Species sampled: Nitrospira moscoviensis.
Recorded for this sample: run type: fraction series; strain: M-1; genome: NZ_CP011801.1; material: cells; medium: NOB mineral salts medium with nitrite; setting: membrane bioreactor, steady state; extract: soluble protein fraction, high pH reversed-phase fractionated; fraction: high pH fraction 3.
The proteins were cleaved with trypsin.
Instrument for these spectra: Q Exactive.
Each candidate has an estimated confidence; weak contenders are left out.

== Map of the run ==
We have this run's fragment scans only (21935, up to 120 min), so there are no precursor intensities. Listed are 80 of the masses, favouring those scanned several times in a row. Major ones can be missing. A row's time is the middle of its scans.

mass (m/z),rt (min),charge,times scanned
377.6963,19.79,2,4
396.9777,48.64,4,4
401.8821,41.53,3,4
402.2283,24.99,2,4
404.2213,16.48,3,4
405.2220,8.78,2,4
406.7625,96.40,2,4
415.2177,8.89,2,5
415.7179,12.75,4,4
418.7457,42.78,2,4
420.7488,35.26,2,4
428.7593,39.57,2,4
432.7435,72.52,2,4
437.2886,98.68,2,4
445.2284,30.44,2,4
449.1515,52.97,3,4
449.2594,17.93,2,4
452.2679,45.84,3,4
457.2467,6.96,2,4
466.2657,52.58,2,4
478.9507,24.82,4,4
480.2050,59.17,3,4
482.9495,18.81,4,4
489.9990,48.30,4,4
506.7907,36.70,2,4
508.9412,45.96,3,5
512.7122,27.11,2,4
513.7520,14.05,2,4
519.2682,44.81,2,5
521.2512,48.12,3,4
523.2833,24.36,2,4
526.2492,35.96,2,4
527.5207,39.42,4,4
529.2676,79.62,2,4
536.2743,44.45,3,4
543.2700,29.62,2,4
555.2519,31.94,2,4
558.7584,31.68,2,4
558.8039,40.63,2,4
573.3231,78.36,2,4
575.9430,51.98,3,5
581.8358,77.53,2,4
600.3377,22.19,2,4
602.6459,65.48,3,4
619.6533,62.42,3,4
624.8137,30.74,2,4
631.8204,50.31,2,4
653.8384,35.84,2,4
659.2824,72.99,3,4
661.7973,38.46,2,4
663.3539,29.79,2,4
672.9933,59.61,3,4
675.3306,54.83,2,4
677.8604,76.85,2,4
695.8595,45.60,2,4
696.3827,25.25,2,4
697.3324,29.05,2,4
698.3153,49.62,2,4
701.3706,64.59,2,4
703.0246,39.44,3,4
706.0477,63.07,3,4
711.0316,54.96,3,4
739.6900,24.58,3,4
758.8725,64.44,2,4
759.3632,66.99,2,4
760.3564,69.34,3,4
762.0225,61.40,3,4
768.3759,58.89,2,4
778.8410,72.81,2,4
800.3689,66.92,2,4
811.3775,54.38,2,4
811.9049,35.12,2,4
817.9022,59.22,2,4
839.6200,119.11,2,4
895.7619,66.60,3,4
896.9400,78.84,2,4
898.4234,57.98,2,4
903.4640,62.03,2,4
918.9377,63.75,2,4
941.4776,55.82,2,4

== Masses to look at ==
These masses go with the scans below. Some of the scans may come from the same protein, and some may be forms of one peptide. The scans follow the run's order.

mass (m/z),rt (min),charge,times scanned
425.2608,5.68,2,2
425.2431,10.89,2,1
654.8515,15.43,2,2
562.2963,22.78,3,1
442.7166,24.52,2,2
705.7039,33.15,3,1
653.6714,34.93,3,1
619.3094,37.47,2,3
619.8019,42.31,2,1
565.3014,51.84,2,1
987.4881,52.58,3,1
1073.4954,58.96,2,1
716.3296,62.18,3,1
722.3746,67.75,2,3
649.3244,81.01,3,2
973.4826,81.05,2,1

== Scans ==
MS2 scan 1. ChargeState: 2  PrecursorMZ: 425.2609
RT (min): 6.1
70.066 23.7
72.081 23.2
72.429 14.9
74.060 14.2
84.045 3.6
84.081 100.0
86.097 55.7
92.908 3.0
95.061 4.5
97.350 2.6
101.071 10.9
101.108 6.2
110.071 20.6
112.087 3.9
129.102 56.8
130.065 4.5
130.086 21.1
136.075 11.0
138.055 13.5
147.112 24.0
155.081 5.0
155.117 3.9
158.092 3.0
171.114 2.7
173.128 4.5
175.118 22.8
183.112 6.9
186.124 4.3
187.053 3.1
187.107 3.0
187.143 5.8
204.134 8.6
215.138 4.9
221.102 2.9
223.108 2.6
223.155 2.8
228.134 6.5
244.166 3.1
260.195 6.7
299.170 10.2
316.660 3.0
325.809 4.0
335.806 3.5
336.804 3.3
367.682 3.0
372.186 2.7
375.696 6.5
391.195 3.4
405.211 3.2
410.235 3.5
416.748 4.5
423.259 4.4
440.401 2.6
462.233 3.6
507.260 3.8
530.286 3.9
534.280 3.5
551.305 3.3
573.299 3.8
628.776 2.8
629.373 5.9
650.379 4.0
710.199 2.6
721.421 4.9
First choice: KAVQYLK
Match confidence: 0.99
Assigned peaks: {"84.081": "imm. K-NH3", "129.102": "y1-H2O", "86.097": "imm. L/I", "147.112": "y1", "72.081": "imm. V", "130.086": "y1-NH3", "136.075": "imm. Y", "101.071": "imm. Q", "299.170": "internal AVQ", "183.112": "b2-NH3", "260.195": "y2", "101.108": "a1", "721.421": "y6", "416.748": "parent-NH3^2", "423.259": "y3", "650.379": "y5", "573.299": "b5-NH3", "462.233": "internal AVQY", "84.045": "imm. Q-NH3", "410.235": "b4-NH3", "391.195": "internal VQY", "405.211": "internal QYL"}

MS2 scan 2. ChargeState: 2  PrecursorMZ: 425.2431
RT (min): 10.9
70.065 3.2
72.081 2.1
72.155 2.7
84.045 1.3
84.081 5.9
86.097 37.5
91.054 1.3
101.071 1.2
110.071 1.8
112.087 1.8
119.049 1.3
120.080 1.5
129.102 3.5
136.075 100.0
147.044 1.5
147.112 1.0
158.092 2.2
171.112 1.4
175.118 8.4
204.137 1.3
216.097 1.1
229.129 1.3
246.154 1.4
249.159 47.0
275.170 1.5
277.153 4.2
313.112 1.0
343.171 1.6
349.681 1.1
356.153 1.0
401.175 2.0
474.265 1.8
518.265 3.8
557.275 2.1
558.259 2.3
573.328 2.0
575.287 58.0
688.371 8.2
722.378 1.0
First choice: IYVAQGAK
Match confidence: 0.90
Assigned peaks: {"136.075": "imm. Y", "249.159": "a2", "86.097": "imm. L/I", "84.081": "imm. K-NH3", "277.153": "b2", "129.102": "y1-H2O", "72.081": "imm. V", "573.328": "y6", "474.265": "y5", "275.170": "y3", "171.112": "internal VA", "84.045": "imm. Q-NH3", "101.071": "imm. Q", "147.112": "y1"}

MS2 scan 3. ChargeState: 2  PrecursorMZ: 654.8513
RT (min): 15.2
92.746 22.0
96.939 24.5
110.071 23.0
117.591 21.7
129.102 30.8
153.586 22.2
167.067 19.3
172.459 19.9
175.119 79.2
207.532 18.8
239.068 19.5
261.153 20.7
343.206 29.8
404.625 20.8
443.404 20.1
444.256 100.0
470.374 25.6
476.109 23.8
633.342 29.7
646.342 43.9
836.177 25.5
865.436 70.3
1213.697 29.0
First choice: ITLHREDTPAR
Match confidence: 0.90
Assigned peaks: {"444.256": "y4", "175.119": "y1", "865.436": "b7", "646.342": "parent-NH3^2", "343.206": "y3", "110.071": "imm. H"}

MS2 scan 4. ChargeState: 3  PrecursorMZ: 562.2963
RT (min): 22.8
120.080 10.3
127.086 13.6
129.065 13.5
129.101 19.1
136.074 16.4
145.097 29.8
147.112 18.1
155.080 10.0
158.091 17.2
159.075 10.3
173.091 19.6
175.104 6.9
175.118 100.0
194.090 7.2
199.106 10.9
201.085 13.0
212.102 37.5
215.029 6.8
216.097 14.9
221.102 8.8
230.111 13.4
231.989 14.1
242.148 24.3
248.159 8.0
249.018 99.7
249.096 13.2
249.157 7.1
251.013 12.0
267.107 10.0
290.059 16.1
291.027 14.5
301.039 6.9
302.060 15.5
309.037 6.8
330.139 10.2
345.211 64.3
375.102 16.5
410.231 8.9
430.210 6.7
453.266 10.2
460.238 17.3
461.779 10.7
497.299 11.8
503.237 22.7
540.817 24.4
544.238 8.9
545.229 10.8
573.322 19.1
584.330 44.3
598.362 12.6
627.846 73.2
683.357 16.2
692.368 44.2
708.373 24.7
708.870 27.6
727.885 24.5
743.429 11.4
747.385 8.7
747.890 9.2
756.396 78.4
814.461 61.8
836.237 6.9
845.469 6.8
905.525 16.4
First choice: ATGAESSSAPARPAAALR as its M+1 isotope
Match confidence: 0.99
Assigned peaks: {"175.118": "y1", "756.396": "y16^2", "627.846": "y13^2", "584.330": "y12^2", "692.368": "y14^2", "212.102": "b3-H2O", "145.097": "a2", "727.885": "y15^2", "540.817": "y11^2", "173.091": "b2", "158.091": "y1-NH3", "905.525": "y9-NH3", "683.357": "y14-H2O^2", "129.065": "internal GA", "230.111": "b3", "201.085": "internal AE", "598.362": "y6", "497.299": "y10^2", "461.779": "y9^2", "159.075": "internal TG", "453.266": "y9-NH3^2", "155.080": "b2-H2O", "747.890": "y16-NH3^2", "747.385": "y16-H2O^2"}

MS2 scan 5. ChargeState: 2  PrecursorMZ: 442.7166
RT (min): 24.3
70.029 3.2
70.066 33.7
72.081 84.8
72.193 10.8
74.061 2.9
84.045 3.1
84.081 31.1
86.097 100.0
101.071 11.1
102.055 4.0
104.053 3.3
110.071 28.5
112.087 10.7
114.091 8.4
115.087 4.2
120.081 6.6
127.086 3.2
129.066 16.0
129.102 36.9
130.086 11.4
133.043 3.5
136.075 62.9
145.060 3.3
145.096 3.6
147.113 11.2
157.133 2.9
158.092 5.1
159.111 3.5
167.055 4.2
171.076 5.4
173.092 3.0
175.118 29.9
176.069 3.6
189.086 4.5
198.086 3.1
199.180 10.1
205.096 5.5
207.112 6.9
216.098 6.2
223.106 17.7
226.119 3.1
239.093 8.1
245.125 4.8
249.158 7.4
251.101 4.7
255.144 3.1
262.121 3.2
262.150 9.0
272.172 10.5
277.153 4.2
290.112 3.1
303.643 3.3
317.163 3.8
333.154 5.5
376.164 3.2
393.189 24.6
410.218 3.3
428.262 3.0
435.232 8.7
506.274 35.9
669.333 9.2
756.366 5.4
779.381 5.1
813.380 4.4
First choice: AGSYLMSR
Match confidence: 0.99
Assigned peaks: {"86.097": "imm. L/I", "136.075": "imm. Y", "506.274": "y4", "175.118": "y1", "393.189": "y3", "223.106": "internal SY-CO", "129.066": "b2", "101.071": "a2", "112.087": "imm. R-NH3", "669.333": "y5", "262.150": "y2", "249.158": "internal YL-CO", "216.098": "b3", "756.366": "y6", "158.092": "y1-NH3", "245.125": "y2-NH3", "251.101": "internal SY", "813.380": "y7", "277.153": "internal YL", "145.060": "internal GS", "104.053": "imm. M", "376.164": "y3-NH3", "198.086": "b3-H2O"}

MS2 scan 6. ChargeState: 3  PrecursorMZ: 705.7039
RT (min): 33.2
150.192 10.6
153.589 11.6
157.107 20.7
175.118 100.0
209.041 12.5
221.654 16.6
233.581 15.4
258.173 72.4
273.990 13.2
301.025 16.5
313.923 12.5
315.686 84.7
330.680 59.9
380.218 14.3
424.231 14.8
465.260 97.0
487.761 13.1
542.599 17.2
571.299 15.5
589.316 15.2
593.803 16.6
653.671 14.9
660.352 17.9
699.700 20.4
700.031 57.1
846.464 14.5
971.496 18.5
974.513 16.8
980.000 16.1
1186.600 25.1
First choice: RPPTHAVSQPDAIDDAIRR
Match confidence: 0.99
Assigned peaks: {"175.118": "y1", "465.260": "y8^2", "315.686": "y5^2", "258.173": "y4^2", "330.680": "b6^2", "700.031": "parent-NH3^3", "1186.600": "b11", "157.107": "y1-H2O", "699.700": "parent-H2O^3", "971.496": "y18-NH3^2", "660.352": "b6", "974.513": "b9", "593.803": "b11^2", "980.000": "y18^2", "571.299": "y10^2", "589.316": "b5", "653.671": "y18^3", "846.464": "b8", "380.218": "b7^2", "487.761": "b9^2"}

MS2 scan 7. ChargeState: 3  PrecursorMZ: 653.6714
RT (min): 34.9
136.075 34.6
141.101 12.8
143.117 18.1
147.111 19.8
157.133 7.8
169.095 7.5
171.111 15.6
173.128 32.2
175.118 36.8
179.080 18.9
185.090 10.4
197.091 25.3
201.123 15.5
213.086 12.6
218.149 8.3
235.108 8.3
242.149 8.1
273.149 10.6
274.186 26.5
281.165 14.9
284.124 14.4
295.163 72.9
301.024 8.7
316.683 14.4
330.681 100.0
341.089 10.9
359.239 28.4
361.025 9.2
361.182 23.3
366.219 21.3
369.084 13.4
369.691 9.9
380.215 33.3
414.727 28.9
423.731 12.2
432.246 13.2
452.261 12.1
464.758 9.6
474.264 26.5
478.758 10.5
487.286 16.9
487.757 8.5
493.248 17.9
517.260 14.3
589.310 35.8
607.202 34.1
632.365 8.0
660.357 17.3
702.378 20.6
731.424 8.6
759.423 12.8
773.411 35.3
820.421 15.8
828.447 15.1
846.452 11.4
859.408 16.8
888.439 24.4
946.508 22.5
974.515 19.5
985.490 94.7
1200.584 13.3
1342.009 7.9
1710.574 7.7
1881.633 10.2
Against scan 6, this peptide measures about 156.10 Da lighter. The peaks in common include scan 6's b6, b6^2, b7^2, b8, b9, b9^2 and y1. Shifted by that mass, divided by the ion's charge: scan 6's y10^2 to 493.248 (y9^2 here).
First choice: RPPTHAVSQPDAIDDAIR
Match confidence: 0.99
Assigned peaks: {"330.681": "b6^2", "985.490": "y9", "295.163": "b5^2", "175.118": "y1", "773.411": "y7", "380.215": "b7^2", "414.727": "b8-H2O^2", "359.239": "y3", "474.264": "y4", "888.439": "y8", "702.378": "y6", "974.515": "b9", "143.117": "internal AV-CO", "493.248": "y9^2", "660.357": "b6", "171.111": "internal AV", "828.447": "b8-H2O", "284.124": "internal PDA", "1200.584": "y11", "759.423": "b7", "213.086": "internal PD", "423.731": "b8^2", "452.261": "b4", "846.452": "b8", "478.758": "b9-H2O^2", "185.090": "internal PD-CO", "731.424": "a7", "487.757": "b9^2", "632.365": "a6"}

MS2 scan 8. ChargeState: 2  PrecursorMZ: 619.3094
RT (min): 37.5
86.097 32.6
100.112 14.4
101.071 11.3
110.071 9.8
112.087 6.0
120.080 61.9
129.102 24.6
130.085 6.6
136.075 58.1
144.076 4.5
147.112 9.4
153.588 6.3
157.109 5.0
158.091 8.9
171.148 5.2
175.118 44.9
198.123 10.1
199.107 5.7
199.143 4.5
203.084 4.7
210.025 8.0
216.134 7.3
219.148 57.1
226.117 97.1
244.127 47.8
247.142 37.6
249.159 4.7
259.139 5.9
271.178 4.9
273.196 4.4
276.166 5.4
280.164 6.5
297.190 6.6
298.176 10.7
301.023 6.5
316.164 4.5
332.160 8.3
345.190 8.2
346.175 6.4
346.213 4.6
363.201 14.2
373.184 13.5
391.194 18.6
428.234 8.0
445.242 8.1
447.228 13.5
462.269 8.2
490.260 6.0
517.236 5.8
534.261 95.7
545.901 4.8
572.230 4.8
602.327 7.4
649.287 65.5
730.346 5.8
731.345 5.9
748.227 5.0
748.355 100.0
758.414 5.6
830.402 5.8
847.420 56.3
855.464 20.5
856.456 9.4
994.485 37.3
First choice: GSVFVVDSGNTR
Match confidence: 0.99
Assigned peaks: {"748.355": "y7", "226.117": "b3-H2O", "534.261": "y5", "649.287": "y6", "120.080": "imm. F", "219.148": "internal VF-CO", "847.420": "y8", "244.127": "b3", "175.118": "y1", "247.142": "internal VF", "994.485": "y9", "391.194": "b4", "363.201": "a4", "373.184": "b4-H2O", "447.228": "y4", "158.091": "y1-NH3", "462.269": "a5", "216.134": "a3", "112.087": "imm. R-NH3", "490.260": "b5", "259.139": "y2-NH3", "830.402": "b9-H2O", "517.236": "y5-NH3", "730.346": "y7-H2O", "276.166": "y2", "171.148": "internal VV-CO", "157.109": "y1-H2O", "346.213": "internal VFV", "199.143": "internal VV"}

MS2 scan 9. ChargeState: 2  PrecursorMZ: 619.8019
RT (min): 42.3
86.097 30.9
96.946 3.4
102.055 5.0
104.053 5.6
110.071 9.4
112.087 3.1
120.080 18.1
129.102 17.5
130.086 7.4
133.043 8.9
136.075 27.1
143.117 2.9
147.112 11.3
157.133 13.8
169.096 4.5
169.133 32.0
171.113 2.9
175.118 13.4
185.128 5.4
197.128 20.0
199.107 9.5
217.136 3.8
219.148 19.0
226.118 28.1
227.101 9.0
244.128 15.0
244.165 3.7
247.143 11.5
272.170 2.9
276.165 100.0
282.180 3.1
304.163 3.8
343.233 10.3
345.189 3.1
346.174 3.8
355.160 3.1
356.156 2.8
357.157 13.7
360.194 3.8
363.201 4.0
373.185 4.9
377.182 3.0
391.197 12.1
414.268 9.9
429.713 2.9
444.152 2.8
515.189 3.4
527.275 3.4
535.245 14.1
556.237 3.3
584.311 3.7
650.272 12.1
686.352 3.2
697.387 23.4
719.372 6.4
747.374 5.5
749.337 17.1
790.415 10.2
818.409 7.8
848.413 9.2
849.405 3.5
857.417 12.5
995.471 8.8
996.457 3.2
Relative to scan 8, this peptide measures about 0.99 Da heavier. The peaks in common include that scan's b3, b4, y1 and y2. Moved by the same mass: scan 8's y5 to 535.245, y6 to 650.272, y7 to 749.337, y9 to 995.471.
First choice: GSVFVVDSGN(+0.98)TR
Match confidence: 0.85
Assigned peaks: {"276.165": "y2", "226.118": "b3-H2O", "120.080": "imm. F", "749.337": "y7", "244.128": "b3", "535.245": "y5", "175.118": "y1", "650.272": "y6", "391.197": "b4", "848.413": "b9", "995.471": "y9", "373.185": "b4-H2O", "363.201": "a4", "686.352": "b7-H2O", "112.087": "imm. R-NH3"}

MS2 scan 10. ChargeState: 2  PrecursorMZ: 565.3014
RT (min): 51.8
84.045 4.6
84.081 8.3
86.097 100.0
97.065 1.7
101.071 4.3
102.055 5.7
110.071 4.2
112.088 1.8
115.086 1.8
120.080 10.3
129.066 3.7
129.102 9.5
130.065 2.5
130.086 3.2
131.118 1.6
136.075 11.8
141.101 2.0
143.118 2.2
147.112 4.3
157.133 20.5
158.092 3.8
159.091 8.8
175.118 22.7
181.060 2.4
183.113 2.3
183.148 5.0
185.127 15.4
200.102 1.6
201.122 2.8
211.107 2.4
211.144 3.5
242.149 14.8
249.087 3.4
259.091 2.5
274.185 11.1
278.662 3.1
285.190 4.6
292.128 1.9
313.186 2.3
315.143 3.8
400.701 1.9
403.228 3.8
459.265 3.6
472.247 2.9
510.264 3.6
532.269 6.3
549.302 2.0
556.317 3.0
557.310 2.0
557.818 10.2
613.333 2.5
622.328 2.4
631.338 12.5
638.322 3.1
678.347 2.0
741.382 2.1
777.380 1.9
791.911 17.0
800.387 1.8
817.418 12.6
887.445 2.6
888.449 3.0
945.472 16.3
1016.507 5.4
First choice: LAGAWVEEVR
Match confidence: 0.99
Assigned peaks: {"86.097": "imm. L/I", "175.118": "y1", "157.133": "a2", "945.472": "y8", "185.127": "b2", "242.149": "b3", "817.418": "y6", "631.338": "y5", "274.185": "y2", "159.091": "imm. W", "532.269": "y4", "102.055": "imm. E", "1016.507": "y9", "84.045": "imm. E-H2O", "285.190": "a4", "101.071": "internal AG-CO", "158.092": "y1-NH3", "315.143": "internal GAW", "403.228": "y3", "129.066": "internal AG", "888.449": "y7", "259.091": "internal EE", "613.333": "y5-H2O", "313.186": "b4", "400.701": "y6-NH3^2", "800.387": "y6-NH3", "112.088": "imm. R-NH3", "200.102": "internal AGA"}

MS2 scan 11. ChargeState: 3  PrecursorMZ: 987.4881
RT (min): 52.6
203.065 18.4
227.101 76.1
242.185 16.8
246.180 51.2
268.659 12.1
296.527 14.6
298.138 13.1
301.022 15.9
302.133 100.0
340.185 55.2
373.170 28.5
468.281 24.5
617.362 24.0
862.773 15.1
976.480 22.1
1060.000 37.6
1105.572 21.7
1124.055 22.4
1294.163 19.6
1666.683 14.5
First choice: unknown

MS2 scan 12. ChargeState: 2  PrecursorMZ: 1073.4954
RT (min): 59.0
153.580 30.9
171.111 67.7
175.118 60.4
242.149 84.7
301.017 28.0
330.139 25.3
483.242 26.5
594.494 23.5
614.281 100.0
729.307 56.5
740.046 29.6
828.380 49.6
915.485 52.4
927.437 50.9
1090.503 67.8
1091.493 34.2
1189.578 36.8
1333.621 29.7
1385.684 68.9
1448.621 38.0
First choice: GIAVDQNDGSVYVVDMGNHR
Match confidence: 0.99
Assigned peaks: {"614.281": "y5", "242.149": "b3", "1090.503": "y9", "171.111": "b2", "175.118": "y1", "729.307": "y6", "927.437": "y8", "828.380": "y7", "1189.578": "y10", "1333.621": "y12", "483.242": "y4"}

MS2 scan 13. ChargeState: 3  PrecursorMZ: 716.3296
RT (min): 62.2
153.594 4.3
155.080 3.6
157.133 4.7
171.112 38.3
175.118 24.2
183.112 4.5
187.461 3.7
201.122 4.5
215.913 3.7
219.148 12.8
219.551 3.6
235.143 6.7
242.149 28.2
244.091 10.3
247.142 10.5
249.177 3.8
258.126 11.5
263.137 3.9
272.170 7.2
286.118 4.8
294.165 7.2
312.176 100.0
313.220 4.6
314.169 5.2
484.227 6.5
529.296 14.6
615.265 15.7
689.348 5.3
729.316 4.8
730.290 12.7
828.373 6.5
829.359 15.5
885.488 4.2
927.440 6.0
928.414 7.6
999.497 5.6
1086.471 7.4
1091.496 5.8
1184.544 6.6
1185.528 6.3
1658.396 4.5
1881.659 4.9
Relative to scan 12, the neutral mass is about 0.99 Da heavier. Shared peaks include scan 12's b2, b3 and y1. Shifted by that mass: that scan's y4 to 484.227, y5 to 615.265, y6 to 730.290, y7 to 829.359, y9 to 1091.496.
First choice: GIAVDQNDGSVYVVDMGN(+0.98)HR
Match confidence: 0.99
Assigned peaks: {"312.176": "y2", "171.112": "b2", "242.149": "b3", "175.118": "y1", "615.265": "y5", "829.359": "y7", "730.290": "y6", "244.091": "internal DQ", "294.165": "y2-H2O", "235.143": "internal VY-CO", "484.227": "y4", "1091.496": "y9", "314.169": "internal VVD", "263.137": "internal VY"}

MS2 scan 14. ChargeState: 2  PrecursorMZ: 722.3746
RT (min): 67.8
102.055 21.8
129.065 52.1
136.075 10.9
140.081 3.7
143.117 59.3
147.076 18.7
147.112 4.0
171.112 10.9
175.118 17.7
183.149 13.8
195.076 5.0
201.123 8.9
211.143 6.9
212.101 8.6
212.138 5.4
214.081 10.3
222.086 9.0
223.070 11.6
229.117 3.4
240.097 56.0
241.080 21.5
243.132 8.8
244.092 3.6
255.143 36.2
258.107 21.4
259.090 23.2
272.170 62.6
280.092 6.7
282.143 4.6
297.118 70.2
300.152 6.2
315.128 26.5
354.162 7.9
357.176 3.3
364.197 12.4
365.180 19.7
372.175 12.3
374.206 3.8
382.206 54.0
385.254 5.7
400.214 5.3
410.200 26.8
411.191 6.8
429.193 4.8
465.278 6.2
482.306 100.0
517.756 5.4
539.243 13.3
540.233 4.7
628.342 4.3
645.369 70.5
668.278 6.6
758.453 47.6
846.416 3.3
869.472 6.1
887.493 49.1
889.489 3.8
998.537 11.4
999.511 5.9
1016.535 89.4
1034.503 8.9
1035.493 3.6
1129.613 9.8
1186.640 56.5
First choice: EQGIEELYPIPR
Match confidence: 0.99
Assigned peaks: {"482.306": "y4", "1016.535": "y8", "645.369": "y5", "297.118": "b3-H2O", "272.170": "y2", "143.117": "internal GI-CO", "1186.640": "y10", "240.097": "b2-H2O", "887.493": "y7", "758.453": "y6", "255.143": "y2-NH3", "410.200": "b4-H2O", "315.128": "b3", "259.090": "internal EE", "102.055": "a1", "241.080": "b2-NH3", "258.107": "b2", "175.118": "y1", "183.149": "internal PI-CO", "539.243": "b5-H2O", "372.175": "internal IEE", "171.112": "internal GI", "136.075": "imm. Y", "1129.613": "y9", "243.132": "internal IE", "354.162": "internal IEE-H2O", "211.143": "internal PI", "300.152": "internal GIE", "465.278": "y4-NH3", "999.511": "y8-NH3", "385.254": "y3", "429.193": "internal GIEE", "282.143": "internal GIE-H2O", "628.342": "y5-NH3", "374.206": "internal LYP"}

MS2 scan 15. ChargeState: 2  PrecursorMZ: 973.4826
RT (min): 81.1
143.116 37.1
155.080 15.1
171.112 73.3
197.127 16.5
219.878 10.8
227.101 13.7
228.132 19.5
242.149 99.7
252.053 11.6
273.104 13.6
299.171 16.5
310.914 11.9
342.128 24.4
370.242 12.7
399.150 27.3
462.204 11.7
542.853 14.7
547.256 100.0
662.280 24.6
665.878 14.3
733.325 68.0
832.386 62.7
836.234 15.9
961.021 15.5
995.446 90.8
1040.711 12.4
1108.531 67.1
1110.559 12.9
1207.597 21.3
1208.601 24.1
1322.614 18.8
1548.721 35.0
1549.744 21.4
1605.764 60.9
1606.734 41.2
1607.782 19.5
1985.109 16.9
First choice: GLAVGPEDVLYVADSGNNR
Match confidence: 0.99
Assigned peaks: {"547.256": "y5", "242.149": "b3", "995.446": "y9", "171.112": "b2", "733.325": "y7", "1108.531": "y10", "832.386": "y8", "1605.764": "y15", "143.116": "a2", "1548.721": "y14", "399.150": "internal GPED", "662.280": "y6", "342.128": "internal PED", "1208.601": "y11 M+1", "1207.597": "y11", "228.132": "internal AVG", "1322.614": "y12", "155.080": "internal GP", "227.101": "internal PE"}

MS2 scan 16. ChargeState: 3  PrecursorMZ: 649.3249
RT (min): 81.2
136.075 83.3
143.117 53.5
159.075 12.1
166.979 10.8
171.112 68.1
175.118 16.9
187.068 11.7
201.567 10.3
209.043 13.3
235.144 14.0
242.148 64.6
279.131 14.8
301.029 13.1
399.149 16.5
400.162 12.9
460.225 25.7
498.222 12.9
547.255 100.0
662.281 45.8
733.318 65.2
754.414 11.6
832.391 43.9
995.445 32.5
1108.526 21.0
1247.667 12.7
Same neutral mass as scan 15, in a different charge state and at about the same time. The peaks in common include that scan's b2, b3, y5, y6, y7, y8, y9 and y10.
First choice: GLAVGPEDVLYVADSGNNR
Match confidence: 0.99
Assigned peaks: {"547.255": "y5", "136.075": "imm. Y", "171.112": "b2", "733.318": "y7", "242.148": "b3", "143.117": "a2", "662.281": "y6", "832.391": "y8", "995.445": "y9", "460.225": "y4", "1108.526": "y10", "175.118": "y1", "399.149": "internal GPED", "498.222": "y9^2", "159.075": "internal AD-CO", "187.068": "internal AD"}

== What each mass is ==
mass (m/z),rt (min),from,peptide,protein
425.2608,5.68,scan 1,KAVQYLK,shc
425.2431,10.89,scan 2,IYVAQGAK,Uncharacterized protein (A0A0K2GC19)
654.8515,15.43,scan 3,ITLHREDTPAR,STAS domain-containing protein (A0A0K2G7B0)
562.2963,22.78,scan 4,ATGAESSSAPARPAAALR as its M+1 isotope,Uncharacterized protein (A0A0K2GC19)
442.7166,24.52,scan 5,AGSYLMSR,shc
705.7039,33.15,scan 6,RPPTHAVSQPDAIDDAIRR,shc
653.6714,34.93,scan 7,RPPTHAVSQPDAIDDAIR,shc
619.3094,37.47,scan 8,GSVFVVDSGNTR,Putative NHL repeat protein (A0A0K2G9Z7)
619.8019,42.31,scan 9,GSVFVVDSGN(+0.98)TR,Putative NHL repeat protein (A0A0K2G9Z7)
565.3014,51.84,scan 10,LAGAWVEEVR,STAS domain-containing protein (A0A0K2G7B0)
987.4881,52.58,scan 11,unknown,-
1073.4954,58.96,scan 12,GIAVDQNDGSVYVVDMGNHR,Putative NHL repeat protein (A0A0K2G9Z7)
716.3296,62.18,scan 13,GIAVDQNDGSVYVVDMGN(+0.98)HR,Putative NHL repeat protein (A0A0K2G9Z7)
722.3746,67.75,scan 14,EQGIEELYPIPR,shc
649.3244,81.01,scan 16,GLAVGPEDVLYVADSGNNR,Putative NHL repeat protein (A0A0K2G9Z7)
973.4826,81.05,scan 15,GLAVGPEDVLYVADSGNNR,Putative NHL repeat protein (A0A0K2G9Z7)

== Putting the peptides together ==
- Scans 1, 5, 6, 7 and 14: 5 peptides of Squalene--hopene cyclase (shc, A0A0K2G895). These scans cover residues 55-73, 119-125, 248-259 and 409-416 of its 725 residues.
- Scans 2 and 4: 2 peptides of Uncharacterized protein (NITMOv2_2076, A0A0K2GC19). These scans cover residues 104-111 and 181-198 of its 222 residues.
- Scans 3 and 10: 2 peptides of STAS domain-containing protein (NITMOv2_0023, A0A0K2G7B0). These scans cover residues 4-14 and 21-30 of its 91 residues.
- Scans 8, 9, 12, 13, 15 and 16: 3 peptides of Putative NHL repeat protein (NITMOv2_1342, A0A0K2G9Z7). These scans cover residues 222-240, 829-848 and 945-956 of its 989 residues.